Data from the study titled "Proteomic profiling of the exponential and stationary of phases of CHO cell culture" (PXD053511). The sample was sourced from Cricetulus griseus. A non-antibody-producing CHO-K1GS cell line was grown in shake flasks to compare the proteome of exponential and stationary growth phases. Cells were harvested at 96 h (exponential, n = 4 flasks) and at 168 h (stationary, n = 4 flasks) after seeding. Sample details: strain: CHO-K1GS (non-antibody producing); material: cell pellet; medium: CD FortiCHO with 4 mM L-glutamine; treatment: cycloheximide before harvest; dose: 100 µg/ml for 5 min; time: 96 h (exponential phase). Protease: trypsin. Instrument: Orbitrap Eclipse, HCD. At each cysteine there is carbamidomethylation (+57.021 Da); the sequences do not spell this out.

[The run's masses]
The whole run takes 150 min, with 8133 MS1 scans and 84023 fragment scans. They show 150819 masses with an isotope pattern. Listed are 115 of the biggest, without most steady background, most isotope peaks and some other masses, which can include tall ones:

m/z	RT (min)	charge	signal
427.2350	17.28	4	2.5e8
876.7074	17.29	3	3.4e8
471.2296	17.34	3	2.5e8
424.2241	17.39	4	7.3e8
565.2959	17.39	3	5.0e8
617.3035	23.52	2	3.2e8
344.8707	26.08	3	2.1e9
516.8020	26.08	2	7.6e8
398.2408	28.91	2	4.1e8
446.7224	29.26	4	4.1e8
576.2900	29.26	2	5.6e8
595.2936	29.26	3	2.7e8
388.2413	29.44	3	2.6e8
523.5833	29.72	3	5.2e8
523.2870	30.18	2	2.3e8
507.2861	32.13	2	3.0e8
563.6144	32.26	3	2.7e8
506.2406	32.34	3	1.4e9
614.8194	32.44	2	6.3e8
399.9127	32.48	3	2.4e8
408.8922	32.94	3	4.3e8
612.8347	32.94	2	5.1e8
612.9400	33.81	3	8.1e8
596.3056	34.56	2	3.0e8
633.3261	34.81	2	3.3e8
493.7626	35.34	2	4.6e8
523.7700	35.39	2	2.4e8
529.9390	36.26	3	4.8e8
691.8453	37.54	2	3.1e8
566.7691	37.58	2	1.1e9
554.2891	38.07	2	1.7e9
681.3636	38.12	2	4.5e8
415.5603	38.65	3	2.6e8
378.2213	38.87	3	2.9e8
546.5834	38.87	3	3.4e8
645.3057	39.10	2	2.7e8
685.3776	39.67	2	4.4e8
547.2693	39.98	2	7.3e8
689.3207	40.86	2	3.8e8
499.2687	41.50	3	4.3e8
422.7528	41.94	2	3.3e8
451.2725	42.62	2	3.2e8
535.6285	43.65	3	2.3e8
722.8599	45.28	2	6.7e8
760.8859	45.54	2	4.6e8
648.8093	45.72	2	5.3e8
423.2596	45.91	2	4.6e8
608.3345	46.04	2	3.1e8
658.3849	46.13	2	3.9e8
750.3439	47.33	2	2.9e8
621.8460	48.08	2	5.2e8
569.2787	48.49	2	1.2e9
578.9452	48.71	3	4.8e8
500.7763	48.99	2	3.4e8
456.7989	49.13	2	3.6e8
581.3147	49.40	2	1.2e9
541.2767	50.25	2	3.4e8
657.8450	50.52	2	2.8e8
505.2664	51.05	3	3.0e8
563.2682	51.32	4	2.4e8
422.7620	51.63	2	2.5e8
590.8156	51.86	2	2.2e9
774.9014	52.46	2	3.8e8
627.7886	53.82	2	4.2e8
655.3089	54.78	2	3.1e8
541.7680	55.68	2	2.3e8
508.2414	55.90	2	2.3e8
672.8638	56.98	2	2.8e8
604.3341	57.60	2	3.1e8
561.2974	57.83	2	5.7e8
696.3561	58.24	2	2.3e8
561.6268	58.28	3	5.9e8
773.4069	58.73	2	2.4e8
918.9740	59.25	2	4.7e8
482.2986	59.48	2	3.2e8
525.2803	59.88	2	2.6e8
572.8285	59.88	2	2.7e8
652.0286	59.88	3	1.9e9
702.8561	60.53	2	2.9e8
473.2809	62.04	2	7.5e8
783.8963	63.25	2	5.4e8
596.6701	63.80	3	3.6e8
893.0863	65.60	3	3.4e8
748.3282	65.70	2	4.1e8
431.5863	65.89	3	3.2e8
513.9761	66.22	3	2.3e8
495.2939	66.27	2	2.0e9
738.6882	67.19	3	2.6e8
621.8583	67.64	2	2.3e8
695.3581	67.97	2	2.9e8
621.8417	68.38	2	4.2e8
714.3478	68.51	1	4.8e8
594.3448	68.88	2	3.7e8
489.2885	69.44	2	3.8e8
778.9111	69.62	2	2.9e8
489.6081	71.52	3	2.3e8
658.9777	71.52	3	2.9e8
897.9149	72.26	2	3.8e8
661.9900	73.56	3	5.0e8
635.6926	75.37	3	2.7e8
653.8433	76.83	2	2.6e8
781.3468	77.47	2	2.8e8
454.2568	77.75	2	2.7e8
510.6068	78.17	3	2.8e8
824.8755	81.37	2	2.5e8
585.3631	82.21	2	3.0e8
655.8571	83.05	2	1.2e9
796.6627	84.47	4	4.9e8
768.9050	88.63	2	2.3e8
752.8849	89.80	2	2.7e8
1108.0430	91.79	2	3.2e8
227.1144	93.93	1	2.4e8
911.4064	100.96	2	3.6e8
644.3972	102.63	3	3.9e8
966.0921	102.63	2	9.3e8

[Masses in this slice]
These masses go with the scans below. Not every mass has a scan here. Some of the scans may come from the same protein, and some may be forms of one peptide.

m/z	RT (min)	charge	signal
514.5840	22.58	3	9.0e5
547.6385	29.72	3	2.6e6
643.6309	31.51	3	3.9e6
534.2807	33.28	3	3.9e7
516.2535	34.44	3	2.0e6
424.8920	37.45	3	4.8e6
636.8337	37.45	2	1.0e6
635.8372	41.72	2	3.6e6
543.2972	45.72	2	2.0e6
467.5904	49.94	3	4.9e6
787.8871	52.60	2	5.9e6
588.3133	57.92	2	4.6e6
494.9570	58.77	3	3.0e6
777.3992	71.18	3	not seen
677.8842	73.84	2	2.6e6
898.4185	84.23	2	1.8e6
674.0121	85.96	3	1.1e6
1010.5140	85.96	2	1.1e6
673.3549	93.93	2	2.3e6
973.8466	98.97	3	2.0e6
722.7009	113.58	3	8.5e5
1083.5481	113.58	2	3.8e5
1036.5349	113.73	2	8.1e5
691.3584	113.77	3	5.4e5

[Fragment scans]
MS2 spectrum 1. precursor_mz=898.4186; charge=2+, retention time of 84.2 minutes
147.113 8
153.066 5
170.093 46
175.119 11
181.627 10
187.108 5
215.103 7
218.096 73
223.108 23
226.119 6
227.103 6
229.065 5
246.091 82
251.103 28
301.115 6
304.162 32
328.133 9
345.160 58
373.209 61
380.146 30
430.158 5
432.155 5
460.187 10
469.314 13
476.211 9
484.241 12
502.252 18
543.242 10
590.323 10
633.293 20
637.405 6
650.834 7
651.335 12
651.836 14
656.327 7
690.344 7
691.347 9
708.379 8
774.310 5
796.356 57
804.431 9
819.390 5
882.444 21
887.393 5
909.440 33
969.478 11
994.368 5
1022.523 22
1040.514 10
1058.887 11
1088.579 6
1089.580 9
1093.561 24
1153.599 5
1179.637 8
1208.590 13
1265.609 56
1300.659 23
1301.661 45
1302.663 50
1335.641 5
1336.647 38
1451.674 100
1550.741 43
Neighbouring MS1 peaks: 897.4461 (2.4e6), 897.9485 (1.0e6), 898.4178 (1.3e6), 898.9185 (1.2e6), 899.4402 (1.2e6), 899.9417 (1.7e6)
Peak identities: 147.113 (y1 +K), 373.209 (y3 +PE), 502.252 (y4 +E), 633.293 (y5 +M), 796.356 (y6 +Y), 909.440 (y7 +I), 1022.523 (y8 +L), 1093.561 (y9 +A), 1208.590 (y10 +D), 1265.609 (y11 +G), 1336.647 (y12 +A), 1451.674 (y13 +D), 1550.741 (y14 +V), 246.091 (b2 +NM), 345.160 (b3 +V), 460.187 (b4 +D), 774.310 (b8), 887.393 (b9 +L), 484.241 (y4-18), 229.065 (b2-17), 328.133 (b3-17), 218.096 (a2), 187.108 (int. VD-28), 215.103 (int. VD), 227.103 (int. EP)
Top candidate: NMVDAGDALIYMEPEK
Reliability: secure, 99%
Protein: Leucine--tRNA ligase, cytoplasmic (Lars1, A0A9J7JD54)

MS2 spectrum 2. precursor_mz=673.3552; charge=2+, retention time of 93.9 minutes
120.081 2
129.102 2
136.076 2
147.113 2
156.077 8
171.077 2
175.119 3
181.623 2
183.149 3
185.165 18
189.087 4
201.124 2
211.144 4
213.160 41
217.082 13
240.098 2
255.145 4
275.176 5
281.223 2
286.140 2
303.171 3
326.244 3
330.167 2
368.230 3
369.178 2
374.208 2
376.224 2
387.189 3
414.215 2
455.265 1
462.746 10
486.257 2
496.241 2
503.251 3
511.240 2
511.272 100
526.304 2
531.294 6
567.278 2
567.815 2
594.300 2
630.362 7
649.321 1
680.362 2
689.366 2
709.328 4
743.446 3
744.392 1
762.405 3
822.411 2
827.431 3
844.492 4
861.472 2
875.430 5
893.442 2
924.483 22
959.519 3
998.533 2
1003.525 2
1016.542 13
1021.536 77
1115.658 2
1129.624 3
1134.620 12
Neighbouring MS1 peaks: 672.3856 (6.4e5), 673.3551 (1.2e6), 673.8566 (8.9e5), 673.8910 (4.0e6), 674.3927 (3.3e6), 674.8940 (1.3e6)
Peak identities: 156.077 (y1 +H), 255.145 (y2 +V), 368.230 (y3 +L), 531.294 (y4 +Y), 630.362 (y5 +V), 743.446 (y6 +I), 844.492 (y7 +T), 959.519 (y8 +D), 1016.542 (y9 +G), 1129.624 (y10 +I), 217.082 (b2 +TD), 330.167 (b3 +I), 387.189 (b4 +G), 998.533 (y9-18), 369.178 (b4-18), 189.087 (a2), 136.076 (imm. Y)
Top candidate: TDIGDTIVYLVH
Reliability: secure, 99%
Protein: Leucine--tRNA ligase, cytoplasmic (Lars1, A0A9J7JD54)
Another precursor seems to contribute: IVIPPFLAYGEK [z=2] - 147.113 (y1), 213.160 (b2), 326.244 (b3), 496.241 (y4), 567.278 (y5), 680.362 (y6), 827.431 (y7), 924.483 (y8), 1021.536 (y9), 1134.620 (y10)

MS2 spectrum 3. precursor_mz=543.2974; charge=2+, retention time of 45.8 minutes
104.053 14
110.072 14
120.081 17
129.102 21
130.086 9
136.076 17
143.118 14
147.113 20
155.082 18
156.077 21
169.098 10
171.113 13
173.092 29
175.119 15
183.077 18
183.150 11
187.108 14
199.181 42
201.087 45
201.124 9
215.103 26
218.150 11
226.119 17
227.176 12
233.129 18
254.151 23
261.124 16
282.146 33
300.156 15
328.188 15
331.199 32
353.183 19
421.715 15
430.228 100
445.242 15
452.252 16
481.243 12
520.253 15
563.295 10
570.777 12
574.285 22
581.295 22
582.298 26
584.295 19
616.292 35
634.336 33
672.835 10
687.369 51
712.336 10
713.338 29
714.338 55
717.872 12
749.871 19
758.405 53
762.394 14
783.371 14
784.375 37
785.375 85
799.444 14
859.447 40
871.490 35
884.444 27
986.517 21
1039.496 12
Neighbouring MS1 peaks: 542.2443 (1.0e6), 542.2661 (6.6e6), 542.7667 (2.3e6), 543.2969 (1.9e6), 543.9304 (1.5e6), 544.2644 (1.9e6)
Peak identities: 147.113 (y1 +K), 331.199 (y3 +PS), 445.242 (y4 +N), 574.285 (y5 +E), 687.369 (y6 +L), 758.405 (y7 +A), 871.490 (y8 +L), 986.517 (y9 +D), 215.103 (b2 +VD), 328.188 (b3 +L), 129.102 (y1-18), 130.086 (y1-17), 187.108 (a2)
Top candidate: VDLALENPSK
Reliability: secure, 99%
Protein: Ribosome biogenesis protein NOP53 (A0A8C2MJ92)
Another precursor seems to contribute: EAVAMESFAK [z=2] - 201.087 (b2), 218.150 (y2), 300.156 (b3), 452.252 (y4), 581.295 (y5), 712.336 (y6), 783.371 (y7)

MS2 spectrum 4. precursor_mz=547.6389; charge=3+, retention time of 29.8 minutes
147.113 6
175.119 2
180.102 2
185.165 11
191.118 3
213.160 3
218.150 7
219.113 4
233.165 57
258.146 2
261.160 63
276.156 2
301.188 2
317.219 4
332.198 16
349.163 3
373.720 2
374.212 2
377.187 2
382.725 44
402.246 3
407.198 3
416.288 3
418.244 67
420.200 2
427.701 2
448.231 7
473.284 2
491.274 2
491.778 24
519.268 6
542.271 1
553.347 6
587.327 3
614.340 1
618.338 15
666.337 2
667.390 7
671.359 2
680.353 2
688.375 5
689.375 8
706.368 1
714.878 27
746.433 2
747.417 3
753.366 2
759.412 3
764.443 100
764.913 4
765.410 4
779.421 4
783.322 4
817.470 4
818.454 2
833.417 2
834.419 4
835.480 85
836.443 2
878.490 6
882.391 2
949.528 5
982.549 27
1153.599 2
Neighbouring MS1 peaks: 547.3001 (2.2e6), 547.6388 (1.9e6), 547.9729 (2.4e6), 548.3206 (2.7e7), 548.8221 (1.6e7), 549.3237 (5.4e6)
Peak identities: 147.113 (y1 +K), 276.156 (y2 +E), 614.340 (y10(2+)), 671.359 (y11(2+) +N), 714.878 (y12(2+) +S), 213.160 (b2 +LV), 1153.599 (b10), 258.146 (y2-18), 706.368 (y12-17(2+)), 185.165 (a2)
Top candidate: LVSNETQRPQLVEK
Reliability: probable, 90%
Protein: Nondiscriminating glutamyl-tRNA synthetase EARS2, mitochondrial (Ears2, G3IIV1)
Another precursor seems to contribute: IFAPNHVVAK [z=2] - 218.150 (y2), 261.160 (b2), 317.219 (y3), 332.198 (b3), 416.288 (y4), 553.347 (y5), 667.390 (y6), 680.353 (b6), 764.443 (y7), 779.421 (b7), 835.480 (y8), 878.490 (b8), 949.528 (b9), 982.549 (y9)

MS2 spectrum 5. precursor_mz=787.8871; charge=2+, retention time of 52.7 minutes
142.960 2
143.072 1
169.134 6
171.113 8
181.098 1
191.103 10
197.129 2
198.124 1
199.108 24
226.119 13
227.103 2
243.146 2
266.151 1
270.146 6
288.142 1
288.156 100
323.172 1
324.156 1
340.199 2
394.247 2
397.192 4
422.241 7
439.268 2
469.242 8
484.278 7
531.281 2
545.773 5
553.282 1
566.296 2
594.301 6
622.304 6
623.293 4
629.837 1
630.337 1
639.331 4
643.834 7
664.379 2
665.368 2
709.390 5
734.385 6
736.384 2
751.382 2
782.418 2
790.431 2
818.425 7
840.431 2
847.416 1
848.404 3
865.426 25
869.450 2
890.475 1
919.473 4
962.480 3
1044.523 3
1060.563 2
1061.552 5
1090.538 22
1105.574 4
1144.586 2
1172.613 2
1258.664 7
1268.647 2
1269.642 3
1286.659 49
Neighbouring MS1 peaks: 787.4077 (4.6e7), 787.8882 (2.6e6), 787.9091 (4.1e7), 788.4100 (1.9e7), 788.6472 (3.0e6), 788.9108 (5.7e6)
Peak identities: 782.418 (y8), 869.450 (y9 +S), 1268.647 (y13-17)
Top candidate: SAMPFTASPAPSSAPR
Reliability: uncertain, 60%
Protein: PDZ and LIM domain 1 (elfin) (Pdlim1, G3HXY1), if the peptide is right

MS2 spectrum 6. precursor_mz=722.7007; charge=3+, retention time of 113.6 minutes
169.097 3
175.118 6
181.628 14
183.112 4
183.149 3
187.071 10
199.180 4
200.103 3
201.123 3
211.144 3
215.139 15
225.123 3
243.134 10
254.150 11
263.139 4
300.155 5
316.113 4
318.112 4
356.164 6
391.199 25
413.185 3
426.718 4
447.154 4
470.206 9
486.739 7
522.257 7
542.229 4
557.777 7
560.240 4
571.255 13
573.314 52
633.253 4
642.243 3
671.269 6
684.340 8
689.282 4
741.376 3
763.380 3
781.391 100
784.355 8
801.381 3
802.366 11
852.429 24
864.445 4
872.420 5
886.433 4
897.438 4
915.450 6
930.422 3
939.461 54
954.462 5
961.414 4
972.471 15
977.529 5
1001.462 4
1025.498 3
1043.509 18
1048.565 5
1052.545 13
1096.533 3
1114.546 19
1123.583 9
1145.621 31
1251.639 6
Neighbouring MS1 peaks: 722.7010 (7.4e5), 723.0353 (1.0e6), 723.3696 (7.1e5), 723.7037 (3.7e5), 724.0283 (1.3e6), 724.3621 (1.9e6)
Peak identities: 470.206 (y3 +CYK), 571.255 (y4 +T), 684.340 (y5 +L), 781.391 (y6 +P), 391.199 (y6(2+)), 852.429 (y7 +A), 426.718 (y7(2+)), 939.461 (y8 +S), 1052.545 (y9 +L), 1123.583 (y10 +A), 1251.639 (y12 +GA), 243.134 (b2 +EL), 560.240 (b5 +MGE), 689.282 (b6 +E), 802.366 (b7 +I), 915.450 (b8 +L), 972.471 (b9 +G), 1043.509 (b10 +A), 1114.546 (b11 +A), 763.380 (y6-18), 225.123 (b2-18), 356.164 (b3-18), 413.185 (b4-18), 542.229 (b5-18), 671.269 (b6-18), 784.355 (b7-18), 897.438 (b8-18), 954.462 (b9-18), 1025.498 (b10-18), 1096.533 (b11-18), 215.139 (a2), 169.097 (int. AP), 183.112 (int. LS-18), 183.149 (int. PL-28), 187.071 (int. GE), 200.103 (int. GAA), 201.123 (int. LS), 211.144 (int. PL), 316.113 (int. GEE), 318.112 (int. MGE), 447.154 (int. MGEE)
Top candidate: ELMGEEILGAALSAPLTCYK
Reliability: secure, 99%
Protein: Leucine--tRNA ligase, cytoplasmic (Lars1, A0A9J7JD54)

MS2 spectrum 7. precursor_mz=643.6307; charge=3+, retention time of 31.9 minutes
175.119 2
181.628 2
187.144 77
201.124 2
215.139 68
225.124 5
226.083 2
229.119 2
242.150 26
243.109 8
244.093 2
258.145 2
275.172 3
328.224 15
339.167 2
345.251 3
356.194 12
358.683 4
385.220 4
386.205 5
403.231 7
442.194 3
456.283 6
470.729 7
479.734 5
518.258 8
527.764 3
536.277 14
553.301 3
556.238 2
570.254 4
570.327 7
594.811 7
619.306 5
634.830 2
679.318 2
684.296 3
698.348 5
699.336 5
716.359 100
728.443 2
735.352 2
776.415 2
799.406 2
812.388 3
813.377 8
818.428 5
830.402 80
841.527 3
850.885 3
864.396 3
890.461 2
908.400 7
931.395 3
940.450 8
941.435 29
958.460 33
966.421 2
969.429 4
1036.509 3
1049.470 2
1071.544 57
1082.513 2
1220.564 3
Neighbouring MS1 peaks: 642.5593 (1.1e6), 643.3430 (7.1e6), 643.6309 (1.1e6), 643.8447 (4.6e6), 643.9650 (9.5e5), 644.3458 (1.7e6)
Peak identities: 735.352 (y6), 864.396 (y7 +E), 1220.564 (y11), 679.318 (y12(2+) +H), 850.885 (y15(2+) +DEV), 908.400 (y16(2+) +D), 229.119 (b2 +ID), 966.421 (b9), 258.145 (y2-18), 201.124 (a2)
Top candidate: IDDEVHGAEVEETQTEK
Reliability: probable, 90%
Protein: Zinc finger CCCH domain-containing protein 8 (Zc3h8, G3H001)
Another precursor seems to contribute: TIIQNPTDQQK [z=2] - 215.139 (b2), 275.172 (y2), 328.224 (b3), 403.231 (y3), 456.283 (b4), 518.258 (y4), 570.327 (b5), 619.306 (y5), 716.359 (y6), 830.402 (y7), 958.460 (y8), 1071.544 (y9)

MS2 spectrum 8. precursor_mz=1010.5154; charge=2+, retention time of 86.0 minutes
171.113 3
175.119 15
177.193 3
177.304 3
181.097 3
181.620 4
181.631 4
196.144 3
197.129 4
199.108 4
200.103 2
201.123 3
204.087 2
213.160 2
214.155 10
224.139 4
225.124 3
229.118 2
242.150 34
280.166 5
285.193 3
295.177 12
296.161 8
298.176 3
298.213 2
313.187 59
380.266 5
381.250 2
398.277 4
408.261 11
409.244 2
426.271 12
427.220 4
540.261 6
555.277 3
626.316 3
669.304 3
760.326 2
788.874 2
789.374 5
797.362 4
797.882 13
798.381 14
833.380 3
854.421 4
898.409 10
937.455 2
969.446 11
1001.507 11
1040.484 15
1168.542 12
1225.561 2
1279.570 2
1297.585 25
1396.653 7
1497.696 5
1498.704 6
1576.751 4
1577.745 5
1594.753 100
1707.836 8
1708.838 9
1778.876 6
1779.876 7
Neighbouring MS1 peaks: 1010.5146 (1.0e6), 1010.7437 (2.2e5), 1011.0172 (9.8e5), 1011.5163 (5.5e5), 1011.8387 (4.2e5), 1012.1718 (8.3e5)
Peak identities: 175.119 (y1 +R), 540.261 (y4 +SMF), 669.304 (y5 +E), 797.362 (y6 +Q), 898.409 (y7 +T), 969.446 (y8 +A), 1040.484 (y9 +A), 1168.542 (y10 +Q), 1297.585 (y11 +E), 1396.653 (y12 +V), 1497.696 (y13 +T), 1594.753 (y14 +P), 797.882 (y14(2+)), 1707.836 (y15 +L), 854.421 (y15(2+)), 1778.876 (y16 +A), 242.150 (b2 +QL), 313.187 (b3 +A), 426.271 (b4 +L), 1279.570 (y11-18), 1576.751 (y14-18), 788.874 (y14-18(2+)), 789.374 (y14-17(2+)), 224.139 (b2-18), 225.124 (b2-17), 295.177 (b3-18), 296.161 (b3-17), 408.261 (b4-18), 409.244 (b4-17), 214.155 (a2), 285.193 (a3), 398.277 (a4), 1001.507 (parent-18(2+)), 171.113 (int. PT-28), 181.097 (int. PT-18), 199.108 (int. PT), 200.103 (int. QA), 201.123 (int. TV), 229.118 (int. VE), 280.166 (int. PTV-18), 298.176 (int. PTV), 298.213 (int. LAL), 427.220 (int. PTVE), 555.277 (int. PTVEQ), 626.316 (int. PTVEQA), 798.381 (y14(2+) M+1), 1498.704 (y13 M+1), 1577.745 (y14-18 M+1), 1708.838 (y15 M+1), 1779.876 (y16 M+1)
Top candidate: QLALPTVEQAATQESMFR
Reliability: secure, 99%
Protein: Ribosome biogenesis protein NOP53 (A0A8C2MJ92)

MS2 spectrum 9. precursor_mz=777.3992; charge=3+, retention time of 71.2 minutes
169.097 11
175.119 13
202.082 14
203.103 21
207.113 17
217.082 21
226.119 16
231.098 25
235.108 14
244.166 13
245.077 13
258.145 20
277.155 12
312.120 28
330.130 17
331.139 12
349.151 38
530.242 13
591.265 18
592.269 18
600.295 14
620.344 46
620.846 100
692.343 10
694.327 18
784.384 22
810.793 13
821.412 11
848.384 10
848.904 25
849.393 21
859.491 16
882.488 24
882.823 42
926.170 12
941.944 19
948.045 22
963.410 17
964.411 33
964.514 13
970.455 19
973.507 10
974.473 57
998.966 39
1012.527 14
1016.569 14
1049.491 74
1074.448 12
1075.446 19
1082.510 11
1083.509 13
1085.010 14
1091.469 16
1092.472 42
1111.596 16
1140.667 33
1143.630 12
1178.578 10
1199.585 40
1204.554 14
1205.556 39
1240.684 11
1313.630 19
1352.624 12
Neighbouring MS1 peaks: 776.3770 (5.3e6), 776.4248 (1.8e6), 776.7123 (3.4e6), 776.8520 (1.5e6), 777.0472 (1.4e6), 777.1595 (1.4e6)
Peak identities: 974.473 (y9), 1199.585 (y11 +PQ), 600.295 (y11(2+)), 1313.630 (y12 +N), 231.098 (b2 +TE), 203.103 (a2)
Top candidate: TEAGVSIFLVNPQPSNGHFSTK
Reliability: uncertain, 60%
Protein: Leucine--tRNA ligase, cytoplasmic (Lars1, A0A9J7JD54), if the peptide is right
Another precursor seems to contribute: NSFLQDAWGEEEK [z=2] - 202.082 (b2), 349.151 (b3), 591.265 (y5), 848.384 (y7), 963.410 (y8), 1091.469 (y9), 1204.554 (y10)

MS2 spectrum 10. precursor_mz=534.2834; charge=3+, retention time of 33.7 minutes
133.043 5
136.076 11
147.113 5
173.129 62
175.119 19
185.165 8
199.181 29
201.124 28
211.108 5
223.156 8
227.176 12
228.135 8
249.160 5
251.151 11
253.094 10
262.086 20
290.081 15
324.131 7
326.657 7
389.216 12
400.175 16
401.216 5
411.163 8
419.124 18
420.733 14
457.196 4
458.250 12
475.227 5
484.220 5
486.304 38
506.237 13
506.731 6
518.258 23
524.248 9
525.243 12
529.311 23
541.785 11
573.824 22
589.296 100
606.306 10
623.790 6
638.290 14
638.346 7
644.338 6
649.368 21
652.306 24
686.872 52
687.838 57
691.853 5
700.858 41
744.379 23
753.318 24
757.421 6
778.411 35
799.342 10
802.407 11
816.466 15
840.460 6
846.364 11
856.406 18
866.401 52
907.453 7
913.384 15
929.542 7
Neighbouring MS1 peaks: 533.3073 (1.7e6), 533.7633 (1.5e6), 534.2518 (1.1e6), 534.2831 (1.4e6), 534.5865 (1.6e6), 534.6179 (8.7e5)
Peak identities: 147.113 (y1 +K), 529.311 (y4 +PER), 644.338 (y5 +D), 757.421 (y6 +L), 541.785 (y9(2+) +STH), 687.838 (y11(2+) +YE), 744.379 (y12(2+) +L), 227.176 (b2 +IL), 199.181 (a2), 136.076 (imm. Y)
Top candidate: ILYESTHLDPERK
Reliability: secure, 99%
Protein: Cytochrome c oxidase assembly protein COX20, mitochondrial (LOC113836095, A0A8C2N6Q5)

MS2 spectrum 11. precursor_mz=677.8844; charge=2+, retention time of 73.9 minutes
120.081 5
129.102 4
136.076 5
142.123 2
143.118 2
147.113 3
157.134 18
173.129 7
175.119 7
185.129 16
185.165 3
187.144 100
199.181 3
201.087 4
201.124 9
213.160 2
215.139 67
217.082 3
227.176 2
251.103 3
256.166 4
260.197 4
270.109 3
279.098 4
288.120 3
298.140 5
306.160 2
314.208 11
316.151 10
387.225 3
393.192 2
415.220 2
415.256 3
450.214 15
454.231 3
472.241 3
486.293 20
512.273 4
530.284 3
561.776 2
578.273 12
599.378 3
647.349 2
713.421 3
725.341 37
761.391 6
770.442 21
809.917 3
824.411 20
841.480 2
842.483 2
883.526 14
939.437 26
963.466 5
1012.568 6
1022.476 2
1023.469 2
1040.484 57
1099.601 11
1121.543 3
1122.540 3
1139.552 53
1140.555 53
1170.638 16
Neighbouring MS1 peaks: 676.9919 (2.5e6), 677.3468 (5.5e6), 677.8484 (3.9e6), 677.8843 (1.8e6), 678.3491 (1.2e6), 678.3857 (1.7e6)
Peak identities: 147.113 (y1 +K), 260.197 (y2 +L), 486.293 (y4 +PE), 599.378 (y5 +L), 713.421 (y6 +N), 770.442 (y7 +G), 883.526 (y8 +L), 1012.568 (y9 +E), 1099.601 (y10 +S), 1170.638 (y11 +A), 185.129 (b2 +AI), 256.166 (b3 +A), 472.241 (b5 +SE), 129.102 (y1-18), 454.231 (b5-18), 157.134 (a2)
Top candidate: AIASELGNLPELK
Reliability: secure, 99%
Protein: Leucine--tRNA ligase, cytoplasmic (Lars1, A0A9J7JD54)
Another precursor seems to contribute: TIVTDVFQGSMR [z=2] - 175.119 (y1), 215.139 (b2), 306.160 (y2), 314.208 (b3), 393.192 (y3), 415.256 (b4), 450.214 (y4), 530.284 (b5), 578.273 (y5), 725.341 (y6), 824.411 (y7), 939.437 (y8), 1040.484 (y9), 1139.552 (y10)

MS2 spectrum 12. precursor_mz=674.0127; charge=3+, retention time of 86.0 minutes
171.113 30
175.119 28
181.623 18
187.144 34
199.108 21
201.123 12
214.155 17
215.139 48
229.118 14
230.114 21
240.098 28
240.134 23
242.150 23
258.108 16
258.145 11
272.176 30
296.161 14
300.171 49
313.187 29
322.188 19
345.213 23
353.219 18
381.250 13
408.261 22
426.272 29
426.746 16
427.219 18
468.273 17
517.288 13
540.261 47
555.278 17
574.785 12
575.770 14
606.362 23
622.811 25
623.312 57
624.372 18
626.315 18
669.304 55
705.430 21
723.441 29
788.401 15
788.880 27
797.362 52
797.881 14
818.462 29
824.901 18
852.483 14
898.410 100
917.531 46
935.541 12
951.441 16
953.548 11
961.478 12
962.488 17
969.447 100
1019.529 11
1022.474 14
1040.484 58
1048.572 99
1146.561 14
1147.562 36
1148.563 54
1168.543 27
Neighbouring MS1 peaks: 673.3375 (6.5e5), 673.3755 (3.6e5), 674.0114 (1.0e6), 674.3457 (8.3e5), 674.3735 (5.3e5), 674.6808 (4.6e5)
Same neutral mass as scan 8, at another charge and at about the same time. Recurring here: that scan's y4, y5, y6, y7, y8, y9, y10 and y14(2+).
Peak identities: 175.119 (y1 +R), 322.188 (y2 +F), 540.261 (y4 +SM), 669.304 (y5 +E), 797.362 (y6 +Q), 898.410 (y7 +T), 969.447 (y8 +A), 1040.484 (y9 +A), 1168.543 (y10 +Q), 797.881 (y14(2+)), 242.150 (b2 +QL), 313.187 (b3 +A), 426.272 (b4 +L), 624.372 (b6 +PT), 723.441 (b7 +V), 852.483 (b8 +E), 951.441 (y8-18), 1022.474 (y9-18), 575.770 (y10-18(2+)), 788.880 (y14-18(2+)), 296.161 (b3-17), 408.261 (b4-18), 606.362 (b6-18), 705.430 (b7-18), 214.155 (a2), 171.113 (int. PT-28), 199.108 (int. PT), 201.123 (int. TV), 229.118 (int. VE), 230.114 (int. TQ), 240.098 (int. EQ-18), 258.108 (int. EQ), 427.219 (int. PTVE), 555.278 (int. PTVEQ), 626.315 (int. PTVEQA)
Top candidate: QLALPTVEQAATQESMFR
Reliability: secure, 99%
Protein: Ribosome biogenesis protein NOP53 (A0A8C2MJ92)

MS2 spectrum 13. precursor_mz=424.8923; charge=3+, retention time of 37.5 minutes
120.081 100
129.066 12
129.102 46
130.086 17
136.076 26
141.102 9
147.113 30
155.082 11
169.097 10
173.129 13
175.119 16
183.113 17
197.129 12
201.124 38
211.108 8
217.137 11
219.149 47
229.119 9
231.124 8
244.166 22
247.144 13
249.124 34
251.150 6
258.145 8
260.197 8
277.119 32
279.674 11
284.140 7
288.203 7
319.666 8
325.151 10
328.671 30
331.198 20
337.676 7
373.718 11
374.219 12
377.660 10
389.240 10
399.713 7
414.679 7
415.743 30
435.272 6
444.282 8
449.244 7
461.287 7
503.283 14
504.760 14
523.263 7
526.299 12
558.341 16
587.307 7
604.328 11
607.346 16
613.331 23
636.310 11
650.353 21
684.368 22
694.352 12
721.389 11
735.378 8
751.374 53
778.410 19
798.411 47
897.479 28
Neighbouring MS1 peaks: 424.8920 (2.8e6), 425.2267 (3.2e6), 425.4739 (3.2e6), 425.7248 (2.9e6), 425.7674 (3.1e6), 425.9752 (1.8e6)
Peak identities: 147.113 (y1 +K), 389.240 (y3 +LE), 526.299 (y4 +H), 613.331 (y5 +S), 684.368 (y6 +A), 798.411 (y7 +N), 399.713 (y7(2+)), 897.479 (y8 +V), 449.244 (y8(2+)), 247.144 (b2 +VF), 129.102 (y1-18), 130.086 (y1-17), 258.145 (y2-18), 504.760 (y9-18(2+)), 219.149 (a2), 120.081 (imm. F)
Top candidate: VFEVNASHLEK
Reliability: secure, 99%
Protein: Leucine--tRNA ligase, cytoplasmic (Lars1, A0A9J7JD54)

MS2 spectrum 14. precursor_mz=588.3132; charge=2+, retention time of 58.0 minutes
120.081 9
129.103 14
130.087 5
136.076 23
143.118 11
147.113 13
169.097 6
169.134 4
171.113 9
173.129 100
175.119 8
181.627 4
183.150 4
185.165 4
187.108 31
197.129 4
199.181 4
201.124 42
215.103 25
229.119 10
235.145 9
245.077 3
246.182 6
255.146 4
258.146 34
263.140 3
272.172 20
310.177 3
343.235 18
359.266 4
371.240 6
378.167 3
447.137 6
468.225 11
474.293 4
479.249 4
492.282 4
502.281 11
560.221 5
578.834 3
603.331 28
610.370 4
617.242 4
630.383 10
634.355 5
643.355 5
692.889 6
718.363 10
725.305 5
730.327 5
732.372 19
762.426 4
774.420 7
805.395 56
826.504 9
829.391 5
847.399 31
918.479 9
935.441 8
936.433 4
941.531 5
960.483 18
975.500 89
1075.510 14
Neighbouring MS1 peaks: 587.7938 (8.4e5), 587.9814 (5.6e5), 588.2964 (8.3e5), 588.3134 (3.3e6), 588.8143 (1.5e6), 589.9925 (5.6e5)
Peak identities: 147.113 (y1 +K), 246.182 (y2 +V), 359.266 (y3 +I), 474.293 (y4 +D), 603.331 (y5 +E), 718.363 (y6 +D), 805.395 (y7 +S), 918.479 (y8 +L), 975.500 (y9 +G), 201.124 (b2 +SL), 258.146 (b3 +G), 129.103 (y1-18), 130.087 (y1-17), 479.249 (y9-18(2+)), 173.129 (a2), 143.118 (int. LG-28), 171.113 (int. LG), 229.119 (int. DI), 245.077 (int. DE), 447.137 (int. SDED)
Top candidate: SLGLSDEDIVK
Reliability: secure, 99%
Protein: Leucine--tRNA ligase, cytoplasmic (Lars1, A0A9J7JD54)
Another precursor seems to contribute: VDLDETMVPR [z=2] - 175.119 (y1), 215.103 (b2), 272.172 (y2), 371.240 (y3), 502.281 (y4), 732.372 (y6), 847.399 (y7), 960.483 (y8), 1075.510 (y9)

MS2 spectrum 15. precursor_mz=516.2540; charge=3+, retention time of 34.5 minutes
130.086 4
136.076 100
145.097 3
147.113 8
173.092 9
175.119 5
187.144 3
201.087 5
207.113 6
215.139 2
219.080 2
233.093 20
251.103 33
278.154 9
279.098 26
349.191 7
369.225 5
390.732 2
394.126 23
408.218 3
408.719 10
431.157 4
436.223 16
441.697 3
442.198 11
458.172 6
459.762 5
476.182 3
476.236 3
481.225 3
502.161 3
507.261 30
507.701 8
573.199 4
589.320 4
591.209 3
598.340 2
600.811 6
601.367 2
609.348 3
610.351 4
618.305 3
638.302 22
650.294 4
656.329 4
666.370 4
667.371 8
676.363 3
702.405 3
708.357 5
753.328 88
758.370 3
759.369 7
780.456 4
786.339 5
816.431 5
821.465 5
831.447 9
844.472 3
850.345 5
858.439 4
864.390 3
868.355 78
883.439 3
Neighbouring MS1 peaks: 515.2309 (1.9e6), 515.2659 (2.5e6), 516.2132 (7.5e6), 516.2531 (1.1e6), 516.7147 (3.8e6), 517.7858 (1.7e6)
Peak identities: 175.119 (y1 +R), 883.439 (y7), 600.811 (y10(2+) +GFI), 708.357 (y12(2+) +SQ), 219.080 (b2 +MS), 656.329 (y11-17(2+))
Top candidate: MSQGFINQHTVER
Reliability: probable, 90%
Protein: Zinc finger CCCH domain-containing protein 8 (Zc3h8, G3H001)
Another precursor seems to contribute: YDDMASAMK [z=2] - 147.113 (y1), 278.154 (y2), 279.098 (b2), 349.191 (y3), 394.126 (b3), 436.223 (y4), 507.261 (y5), 638.302 (y6), 753.328 (y7), 868.355 (y8)

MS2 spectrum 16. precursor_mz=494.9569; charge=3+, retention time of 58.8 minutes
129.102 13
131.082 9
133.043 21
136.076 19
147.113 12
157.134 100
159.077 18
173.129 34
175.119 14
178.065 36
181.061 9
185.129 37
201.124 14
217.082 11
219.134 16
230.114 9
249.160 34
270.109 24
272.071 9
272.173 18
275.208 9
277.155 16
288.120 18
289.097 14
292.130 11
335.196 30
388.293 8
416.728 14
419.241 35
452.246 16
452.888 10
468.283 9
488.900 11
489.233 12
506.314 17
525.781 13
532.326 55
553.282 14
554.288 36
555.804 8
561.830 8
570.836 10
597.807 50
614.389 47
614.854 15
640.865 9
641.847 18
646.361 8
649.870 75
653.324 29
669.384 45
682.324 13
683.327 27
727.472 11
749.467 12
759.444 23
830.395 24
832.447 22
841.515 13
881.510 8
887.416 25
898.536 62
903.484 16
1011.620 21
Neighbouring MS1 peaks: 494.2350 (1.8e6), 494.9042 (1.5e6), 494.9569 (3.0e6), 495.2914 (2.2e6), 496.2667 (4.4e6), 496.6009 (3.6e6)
Compared with scan 11, this peptide measures about 128.09 Da heavier. Shared peaks include that scan's b2 and y1. Moved by the same mass: scan 11's y2 to 388.293 (y3 here), y4 to 614.389 (y5 here), y5 to 727.472 (y6 here), y6 to 841.515 (y7 here), y7 to 898.536 (y8 here).
Peak identities: 147.113 (y1 +K), 275.208 (y2 +K), 388.293 (y3 +L), 614.389 (y5 +PE), 727.472 (y6 +L), 841.515 (y7 +N), 898.536 (y8 +G), 1011.620 (y9 +L), 506.314 (y9(2+)), 570.836 (y10(2+) +E), 649.870 (y12(2+) +AS), 185.129 (b2 +AI), 129.102 (y1-18), 881.510 (y8-17), 561.830 (y10-18(2+)), 640.865 (y12-18(2+)), 157.134 (a2), 270.109 (int. ASE-18), 288.120 (int. ASE), 468.283 (int. PELK)
Top candidate: AIASELGNLPELKK
Reliability: secure, 99%
Protein: Leucine--tRNA ligase, cytoplasmic (Lars1, A0A9J7JD54)
Another precursor seems to contribute: CQSGFAYHLFPR [z=3] - 175.119 (y1), 272.173 (y2), 289.097 (b2), 419.241 (y3), 532.326 (y4), 669.384 (y5), 832.447 (y6), 903.484 (y7)

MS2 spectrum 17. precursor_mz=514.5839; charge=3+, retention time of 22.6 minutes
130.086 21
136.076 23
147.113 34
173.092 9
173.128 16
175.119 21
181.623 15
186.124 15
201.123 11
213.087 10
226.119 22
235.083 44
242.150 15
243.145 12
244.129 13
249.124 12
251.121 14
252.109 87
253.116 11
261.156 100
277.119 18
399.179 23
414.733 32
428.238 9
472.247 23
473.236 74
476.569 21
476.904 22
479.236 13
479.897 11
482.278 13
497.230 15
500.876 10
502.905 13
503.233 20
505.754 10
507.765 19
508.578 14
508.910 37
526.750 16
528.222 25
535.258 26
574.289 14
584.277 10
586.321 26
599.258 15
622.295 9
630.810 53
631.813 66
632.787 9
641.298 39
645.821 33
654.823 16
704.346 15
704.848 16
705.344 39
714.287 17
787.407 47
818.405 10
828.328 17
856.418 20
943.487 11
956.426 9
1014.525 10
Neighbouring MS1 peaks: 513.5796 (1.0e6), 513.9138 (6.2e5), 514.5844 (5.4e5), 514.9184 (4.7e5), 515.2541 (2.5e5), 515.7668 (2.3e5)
Peak identities: 147.113 (y1 +K), 261.156 (y2 +N), 473.236 (y4 +PD), 586.321 (y5 +L), 414.733 (y8(2+) +GGK), 943.487 (y9 +N(+0.98)), 472.247 (y9(2+)), 1014.525 (y10 +A), 507.765 (y10(2+)), 645.821 (y12(2+) +FE), 476.569 (y13(3+) +H), 252.109 (b2 +NH), 399.179 (b3 +F), 528.222 (b4 +E), 599.258 (b5 +A), 714.287 (b6 +N(+0.98)), 828.328 (b8 +GG), 956.426 (b9 +K), 535.258 (b10(2+) +L), 641.298 (b12(2+) +PD), 130.086 (y1-17), 243.145 (y2-18), 244.129 (y2-17), 705.344 (y13-18(2+)), 235.083 (b2-17), 526.750 (b10-17(2+)), 632.787 (b12-17(2+)), 508.578 (parent-18(3+)), 508.910 (parent-17(3+)), 186.124 (int. GK), 213.087 (int. PD), 249.124 (int. FE-28), 277.119 (int. FE), 476.904 (y13(3+) M+1)
Top candidate: NHFEAN(+0.98)GGKLPDNK
Reliability: secure, 99%
Protein: Leucine--tRNA ligase, cytoplasmic (Lars1, A0A9J7JD54)

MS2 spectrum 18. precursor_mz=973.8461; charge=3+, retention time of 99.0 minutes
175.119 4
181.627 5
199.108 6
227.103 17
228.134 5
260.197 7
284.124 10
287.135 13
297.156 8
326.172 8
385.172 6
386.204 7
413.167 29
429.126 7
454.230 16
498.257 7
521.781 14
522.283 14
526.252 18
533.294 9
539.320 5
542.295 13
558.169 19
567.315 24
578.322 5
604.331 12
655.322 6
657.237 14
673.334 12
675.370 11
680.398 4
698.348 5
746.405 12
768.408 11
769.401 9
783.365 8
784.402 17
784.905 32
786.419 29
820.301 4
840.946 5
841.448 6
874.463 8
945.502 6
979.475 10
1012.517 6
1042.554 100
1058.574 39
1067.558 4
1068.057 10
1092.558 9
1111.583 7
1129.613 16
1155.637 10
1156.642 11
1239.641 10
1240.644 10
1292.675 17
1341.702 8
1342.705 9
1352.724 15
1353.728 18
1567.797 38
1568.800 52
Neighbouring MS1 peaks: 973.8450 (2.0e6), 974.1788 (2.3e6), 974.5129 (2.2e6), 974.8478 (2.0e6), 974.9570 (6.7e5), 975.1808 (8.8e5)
Peak identities: 260.197 (y2 +LK), 533.294 (y5 +GTD), 604.331 (y6 +A), 675.370 (y7 +A), 746.405 (y8 +A), 874.463 (y9 +Q), 945.502 (y10 +A), 1042.554 (y11 +P), 521.781 (y11(2+)), 1155.637 (y12 +L), 578.322 (y12(2+)), 1341.702 (y14 +GE), 1567.797 (y16 +PE), 784.402 (y16(2+)), 840.946 (y17(2+) +L), 1067.558 (y21(2+)), 287.135 (b3 +TGQ), 386.204 (b4 +V), 542.295 (b6 +GV), 673.334 (b7 +M), 786.419 (b8 +L), 1012.517 (b10 +PE), 1111.583 (b11 +V), 1239.641 (b12 +Q), 1352.724 (b13 +L), 655.322 (b7-18), 768.408 (b8-18), 199.108 (int. PE-28), 227.103 (int. PE), 228.134 (int. QV), 284.124 (int. PEG), 297.156 (int. PAQ), 326.172 (int. PEV), 413.167 (int. PEGE), 454.230 (int. PEVQ), 526.252 (int. PEGEL), 567.315 (int. PEVQL), 522.283 (y11(2+) M+1), 784.905 (y16(2+) M+1), 841.448 (y17(2+) M+1), 1068.057 (y21(2+) M+1), 1156.642 (y12 M+1), 1240.644 (b12 M+1), 1342.705 (y14 M+1), 1353.728 (b13 M+1), 1568.800 (y16 M+1)
Top candidate: TGQVGVMLPEVQLPEGELPAQAAAGTDLK
Reliability: favoured, 75%

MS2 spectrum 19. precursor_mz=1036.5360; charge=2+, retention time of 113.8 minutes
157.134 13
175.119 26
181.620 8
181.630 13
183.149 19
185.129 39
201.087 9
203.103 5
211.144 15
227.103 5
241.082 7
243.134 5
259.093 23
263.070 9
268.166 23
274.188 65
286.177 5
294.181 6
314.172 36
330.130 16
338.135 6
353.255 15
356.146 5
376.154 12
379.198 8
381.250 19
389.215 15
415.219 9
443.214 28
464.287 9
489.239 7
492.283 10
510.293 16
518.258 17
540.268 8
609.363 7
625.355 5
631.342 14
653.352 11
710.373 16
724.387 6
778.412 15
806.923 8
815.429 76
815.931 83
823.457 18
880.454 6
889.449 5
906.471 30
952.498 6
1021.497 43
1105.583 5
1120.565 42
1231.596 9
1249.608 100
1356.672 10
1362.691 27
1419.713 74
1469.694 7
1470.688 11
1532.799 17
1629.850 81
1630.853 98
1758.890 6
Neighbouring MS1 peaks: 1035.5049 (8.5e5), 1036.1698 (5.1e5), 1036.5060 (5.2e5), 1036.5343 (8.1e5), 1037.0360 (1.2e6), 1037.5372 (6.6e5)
Peak identities: 175.119 (y1 +R), 274.188 (y2 +V), 389.215 (y3 +D), 518.258 (y4 +E), 631.342 (y5 +L), 778.412 (y6 +F), 906.471 (y7 +Q), 1021.497 (y8 +D), 1120.565 (y9 +V), 1249.608 (y10 +E), 1362.691 (y11 +I), 1419.713 (y12 +G), 1532.799 (y13 +L), 1629.850 (y14 +P), 815.429 (y14(2+)), 1758.890 (y15 +E), 185.129 (b2 +LA), 314.172 (b3 +E), 443.214 (b4 +E), 540.268 (b5 +P), 653.352 (b6 +L), 710.373 (b7 +G), 823.457 (b8 +I), 952.498 (b9 +E), 889.449 (y7-17), 1231.596 (y10-18), 806.923 (y14-17(2+)), 157.134 (a2), 286.177 (a3), 415.219 (a4), 625.355 (a6), 183.149 (int. PL-28), 201.087 (int. AE), 211.144 (int. PL), 227.103 (int. EP), 241.082 (int. EE-18), 243.134 (int. IE), 259.093 (int. EE), 268.166 (int. PLG), 330.130 (int. AEE), 338.135 (int. EEP-18), 356.146 (int. EEP), 381.250 (int. PLGI), 510.293 (int. PLGIE), 609.363 (int. PLGIEV), 815.931 (y14(2+) M+1), 1630.853 (y14 M+1)
Top candidate: LAEEPLGIEVDQFLEDVR
Reliability: secure, 99%
Protein: Ribosome biogenesis protein NOP53 (A0A8C2MJ92)

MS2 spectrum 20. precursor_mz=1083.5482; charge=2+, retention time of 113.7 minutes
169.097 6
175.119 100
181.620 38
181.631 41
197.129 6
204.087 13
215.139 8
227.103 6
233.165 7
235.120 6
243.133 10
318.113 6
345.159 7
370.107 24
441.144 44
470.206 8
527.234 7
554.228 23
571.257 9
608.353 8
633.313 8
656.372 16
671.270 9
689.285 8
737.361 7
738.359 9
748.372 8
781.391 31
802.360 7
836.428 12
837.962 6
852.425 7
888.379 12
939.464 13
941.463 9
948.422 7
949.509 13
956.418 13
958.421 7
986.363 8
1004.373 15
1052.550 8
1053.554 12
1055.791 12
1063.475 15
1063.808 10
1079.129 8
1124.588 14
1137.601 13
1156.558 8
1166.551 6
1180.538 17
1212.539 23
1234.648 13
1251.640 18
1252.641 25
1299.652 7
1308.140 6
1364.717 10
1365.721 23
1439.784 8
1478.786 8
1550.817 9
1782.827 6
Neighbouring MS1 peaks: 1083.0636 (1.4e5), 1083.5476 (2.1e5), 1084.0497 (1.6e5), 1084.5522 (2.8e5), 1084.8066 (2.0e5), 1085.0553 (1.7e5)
The same neutral mass as scan 6, in a different charge state and at about the same time. Recurring here: scan 6's b7, y3, y4, y6, y7, y8, y9 and y12.
Peak identities: 470.206 (y3 +CYK), 571.257 (y4 +T), 781.391 (y6 +PL), 852.425 (y7 +A), 939.464 (y8 +S), 1052.550 (y9 +L), 1251.640 (y12 +GAA), 1364.717 (y13 +L), 243.133 (b2 +EL), 689.285 (b6), 802.360 (b7 +I), 554.228 (y4-17), 671.270 (b6-18), 215.139 (a2), 1252.641 (y12 M+1)
Top candidate: ELMGEEILGAALSAPLTCYK
Reliability: secure, 99%
Protein: Leucine--tRNA ligase, cytoplasmic (Lars1, A0A9J7JD54)

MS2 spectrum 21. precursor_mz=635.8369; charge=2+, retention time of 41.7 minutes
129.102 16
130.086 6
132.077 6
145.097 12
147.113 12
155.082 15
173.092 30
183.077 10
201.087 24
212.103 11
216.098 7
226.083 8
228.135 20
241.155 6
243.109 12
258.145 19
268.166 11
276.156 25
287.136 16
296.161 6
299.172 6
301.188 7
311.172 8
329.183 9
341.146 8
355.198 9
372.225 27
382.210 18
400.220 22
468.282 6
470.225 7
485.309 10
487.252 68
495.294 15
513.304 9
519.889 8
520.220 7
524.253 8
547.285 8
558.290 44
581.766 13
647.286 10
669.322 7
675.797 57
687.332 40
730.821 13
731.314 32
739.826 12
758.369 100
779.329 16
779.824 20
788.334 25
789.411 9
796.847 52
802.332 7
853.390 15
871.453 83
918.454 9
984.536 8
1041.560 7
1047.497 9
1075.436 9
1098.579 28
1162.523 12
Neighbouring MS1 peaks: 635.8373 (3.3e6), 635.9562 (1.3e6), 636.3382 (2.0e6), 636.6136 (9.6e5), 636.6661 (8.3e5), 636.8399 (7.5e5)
Peak identities: 147.113 (y1 +K), 276.156 (y2 +E), 487.252 (y4 +PN), 558.290 (y5 +A), 687.332 (y6 +E), 758.369 (y7 +A), 871.453 (y8 +L), 984.536 (y9 +L), 1041.560 (y10 +G), 1098.579 (y11 +G), 173.092 (b2 +AT), 287.136 (b4 +GG), 400.220 (b5 +L), 513.304 (b6 +L), 129.102 (y1-18), 130.086 (y1-17), 258.145 (y2-18), 470.225 (y4-17), 669.322 (y6-18), 155.082 (b2-18), 212.103 (b3-18), 382.210 (b5-18), 495.294 (b6-18), 145.097 (a2), 372.225 (a5), 485.309 (a6), 216.098 (int. TGG), 228.135 (int. GGL), 329.183 (int. TGGL), 341.146 (int. PNE)
Top candidate: ATGGLLAEAPNEK
Reliability: secure, 99%
Protein: Ribosome biogenesis protein NOP53 (A0A8C2MJ92)
Another precursor seems to contribute: EAINQGMDEELERDEK [z=3] - 201.087 (b2), 547.285 (y4), 789.411 (y6), 918.454 (y7), 1047.497 (y8), 1162.523 (y9)

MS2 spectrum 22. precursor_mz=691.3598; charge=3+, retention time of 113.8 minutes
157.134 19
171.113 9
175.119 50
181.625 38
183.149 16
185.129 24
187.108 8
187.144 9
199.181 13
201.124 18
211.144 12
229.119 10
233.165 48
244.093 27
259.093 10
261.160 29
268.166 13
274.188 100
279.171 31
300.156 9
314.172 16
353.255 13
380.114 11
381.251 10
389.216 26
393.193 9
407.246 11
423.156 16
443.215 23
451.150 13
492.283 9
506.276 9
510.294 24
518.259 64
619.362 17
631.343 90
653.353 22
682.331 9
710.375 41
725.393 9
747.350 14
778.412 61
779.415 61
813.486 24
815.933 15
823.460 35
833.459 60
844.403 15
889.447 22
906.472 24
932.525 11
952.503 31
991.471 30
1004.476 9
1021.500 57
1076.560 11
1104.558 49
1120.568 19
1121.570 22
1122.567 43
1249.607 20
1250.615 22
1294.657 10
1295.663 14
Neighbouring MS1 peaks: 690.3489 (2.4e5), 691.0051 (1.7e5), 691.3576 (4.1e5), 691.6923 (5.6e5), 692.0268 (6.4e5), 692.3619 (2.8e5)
The same neutral mass as scan 19, in a different charge state and at about the same time. Recurring here: scan 19's y3, y4, y5, y6, y7, y8, y9 and y10.
Peak identities: 175.119 (y1 +R), 274.188 (y2 +V), 389.216 (y3 +D), 518.259 (y4 +E), 631.343 (y5 +L), 778.412 (y6 +F), 906.472 (y7 +Q), 1021.500 (y8 +D), 1120.568 (y9 +V), 1249.607 (y10 +E), 185.129 (b2 +LA), 314.172 (b3 +E), 443.215 (b4 +E), 653.353 (b6 +PL), 710.375 (b7 +G), 823.460 (b8 +I), 952.503 (b9 +E), 1294.657 (b12 +VDQ), 889.447 (y7-17), 1004.476 (y8-17), 157.134 (a2), 171.113 (int. LG), 183.149 (int. PL-28), 201.124 (int. EV-28), 211.144 (int. PL), 229.119 (int. EV), 233.165 (int. FL-28), 244.093 (int. DQ), 259.093 (int. EE), 261.160 (int. FL), 268.166 (int. PLG), 300.156 (int. GIE), 381.251 (int. PLGI), 510.294 (int. PLGIE), 779.415 (y6 M+1), 1121.570 (y9 M+1), 1250.615 (y10 M+1), 1295.663 (b12 M+1)
Top candidate: LAEEPLGIEVDQFLEDVR
Reliability: secure, 99%
Protein: Ribosome biogenesis protein NOP53 (A0A8C2MJ92)

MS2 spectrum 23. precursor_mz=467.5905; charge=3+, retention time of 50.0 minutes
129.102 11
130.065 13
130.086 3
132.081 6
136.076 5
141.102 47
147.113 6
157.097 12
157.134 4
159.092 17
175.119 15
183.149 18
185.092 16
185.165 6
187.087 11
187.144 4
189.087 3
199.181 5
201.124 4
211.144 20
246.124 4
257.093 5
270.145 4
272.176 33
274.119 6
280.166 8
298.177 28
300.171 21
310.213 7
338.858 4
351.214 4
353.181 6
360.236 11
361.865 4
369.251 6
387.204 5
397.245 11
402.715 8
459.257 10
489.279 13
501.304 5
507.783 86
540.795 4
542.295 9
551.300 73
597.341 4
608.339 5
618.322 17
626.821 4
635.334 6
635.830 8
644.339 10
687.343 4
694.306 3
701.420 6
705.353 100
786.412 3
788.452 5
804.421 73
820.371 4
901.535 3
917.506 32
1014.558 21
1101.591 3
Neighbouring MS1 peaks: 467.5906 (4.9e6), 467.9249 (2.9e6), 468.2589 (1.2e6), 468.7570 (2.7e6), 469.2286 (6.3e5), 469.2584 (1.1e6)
Peak identities: 175.119 (y1 +R), 360.236 (y3 +GK), 489.279 (y4 +E), 618.322 (y5 +E), 705.353 (y6 +S), 353.181 (y6(2+)), 804.421 (y7 +V), 402.715 (y7(2+)), 917.506 (y8 +L), 459.257 (y8(2+)), 1014.558 (y9 +P), 507.783 (y9(2+)), 338.858 (y9(3+)), 1101.591 (y10 +S), 551.300 (y10(2+)), 644.339 (y11(2+) +W), 300.171 (b2 +IW), 387.204 (b3 +S), 597.341 (b5 +PL), 687.343 (y6-18), 786.412 (y7-18), 542.295 (y10-18(2+)), 635.334 (y11-18(2+)), 635.830 (y11-17(2+)), 272.176 (a2), 157.097 (int. SP-28), 183.149 (int. PL-28), 185.092 (int. SP), 211.144 (int. PL), 246.124 (int. WS-28), 274.119 (int. WS), 280.166 (int. SPL-18), 298.177 (int. SPL), 310.213 (int. PLV), 397.245 (int. SPLV), 159.092 (imm. W)
Top candidate: IWSPLVSEEGKR
Reliability: secure, 99%
Protein: PDZ and LIM domain 1 (elfin) (Pdlim1, G3HXY1)

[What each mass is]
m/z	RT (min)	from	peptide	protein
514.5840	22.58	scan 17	NHFEAN(+0.98)GGKLPDNK	Lars1
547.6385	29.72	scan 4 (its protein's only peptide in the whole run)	LVSNETQRPQLVEK	Ears2 (rests on one peptide)
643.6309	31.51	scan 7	IDDEVHGAEVEETQTEK	Zc3h8
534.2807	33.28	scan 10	ILYESTHLDPERK	Cytochrome c oxidase assembly protein COX20, mitochondrial (A0A8C2N6Q5)
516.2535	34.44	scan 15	MSQGFINQHTVER	Zc3h8
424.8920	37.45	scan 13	VFEVNASHLEK	Lars1
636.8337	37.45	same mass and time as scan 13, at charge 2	VFEVNASHLEK	Lars1
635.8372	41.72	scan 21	ATGGLLAEAPNEK	Ribosome biogenesis protein NOP53 (A0A8C2MJ92)
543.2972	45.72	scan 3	VDLALENPSK	Ribosome biogenesis protein NOP53 (A0A8C2MJ92)
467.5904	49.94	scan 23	IWSPLVSEEGKR	Pdlim1
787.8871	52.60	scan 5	SAMPFTASPAPSSAPR (uncertain)	Pdlim1, if the peptide is right
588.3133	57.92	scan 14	SLGLSDEDIVK	Lars1
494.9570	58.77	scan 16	AIASELGNLPELKK	Lars1
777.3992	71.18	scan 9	TEAGVSIFLVNPQPSNGHFSTK (uncertain)	Lars1, if the peptide is right
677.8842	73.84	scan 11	AIASELGNLPELK	Lars1
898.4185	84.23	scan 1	NMVDAGDALIYMEPEK	Lars1
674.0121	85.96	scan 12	QLALPTVEQAATQESMFR	Ribosome biogenesis protein NOP53 (A0A8C2MJ92)
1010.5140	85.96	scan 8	QLALPTVEQAATQESMFR	Ribosome biogenesis protein NOP53 (A0A8C2MJ92)
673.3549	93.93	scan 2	TDIGDTIVYLVH	Lars1
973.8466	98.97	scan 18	TGQVGVMLPEVQLPEGELPAQAAAGTDLK (uncertain)	-
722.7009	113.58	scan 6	ELMGEEILGAALSAPLTCYK	Lars1
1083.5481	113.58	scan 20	ELMGEEILGAALSAPLTCYK	Lars1
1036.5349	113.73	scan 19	LAEEPLGIEVDQFLEDVR	Ribosome biogenesis protein NOP53 (A0A8C2MJ92)
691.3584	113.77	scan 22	LAEEPLGIEVDQFLEDVR	Ribosome biogenesis protein NOP53 (A0A8C2MJ92)

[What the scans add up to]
- Scans 1, 2, 6, 11, 13, 14, 16, 17 and 20: 8 peptides of Leucine--tRNA ligase, cytoplasmic (Lars1, A0A9J7JD54). These scans cover residues 29-39, 165-175, 353-372, 499-514, 959-986 and 1167-1178 of its 1178 residues. Scan 9 may belong here too.
- Scans 3, 8, 12, 19, 21 and 22: 4 peptides of Ribosome biogenesis protein NOP53 (A0A8C2MJ92). These scans cover residues 51-68, 73-85, 117-126 and 277-294 of its 481 residues.
- Scans 7 and 15: 2 peptides of Zinc finger CCCH domain-containing protein 8 (Zc3h8, G3H001). These scans cover residues 27-43 and 194-206 of its 306 residues.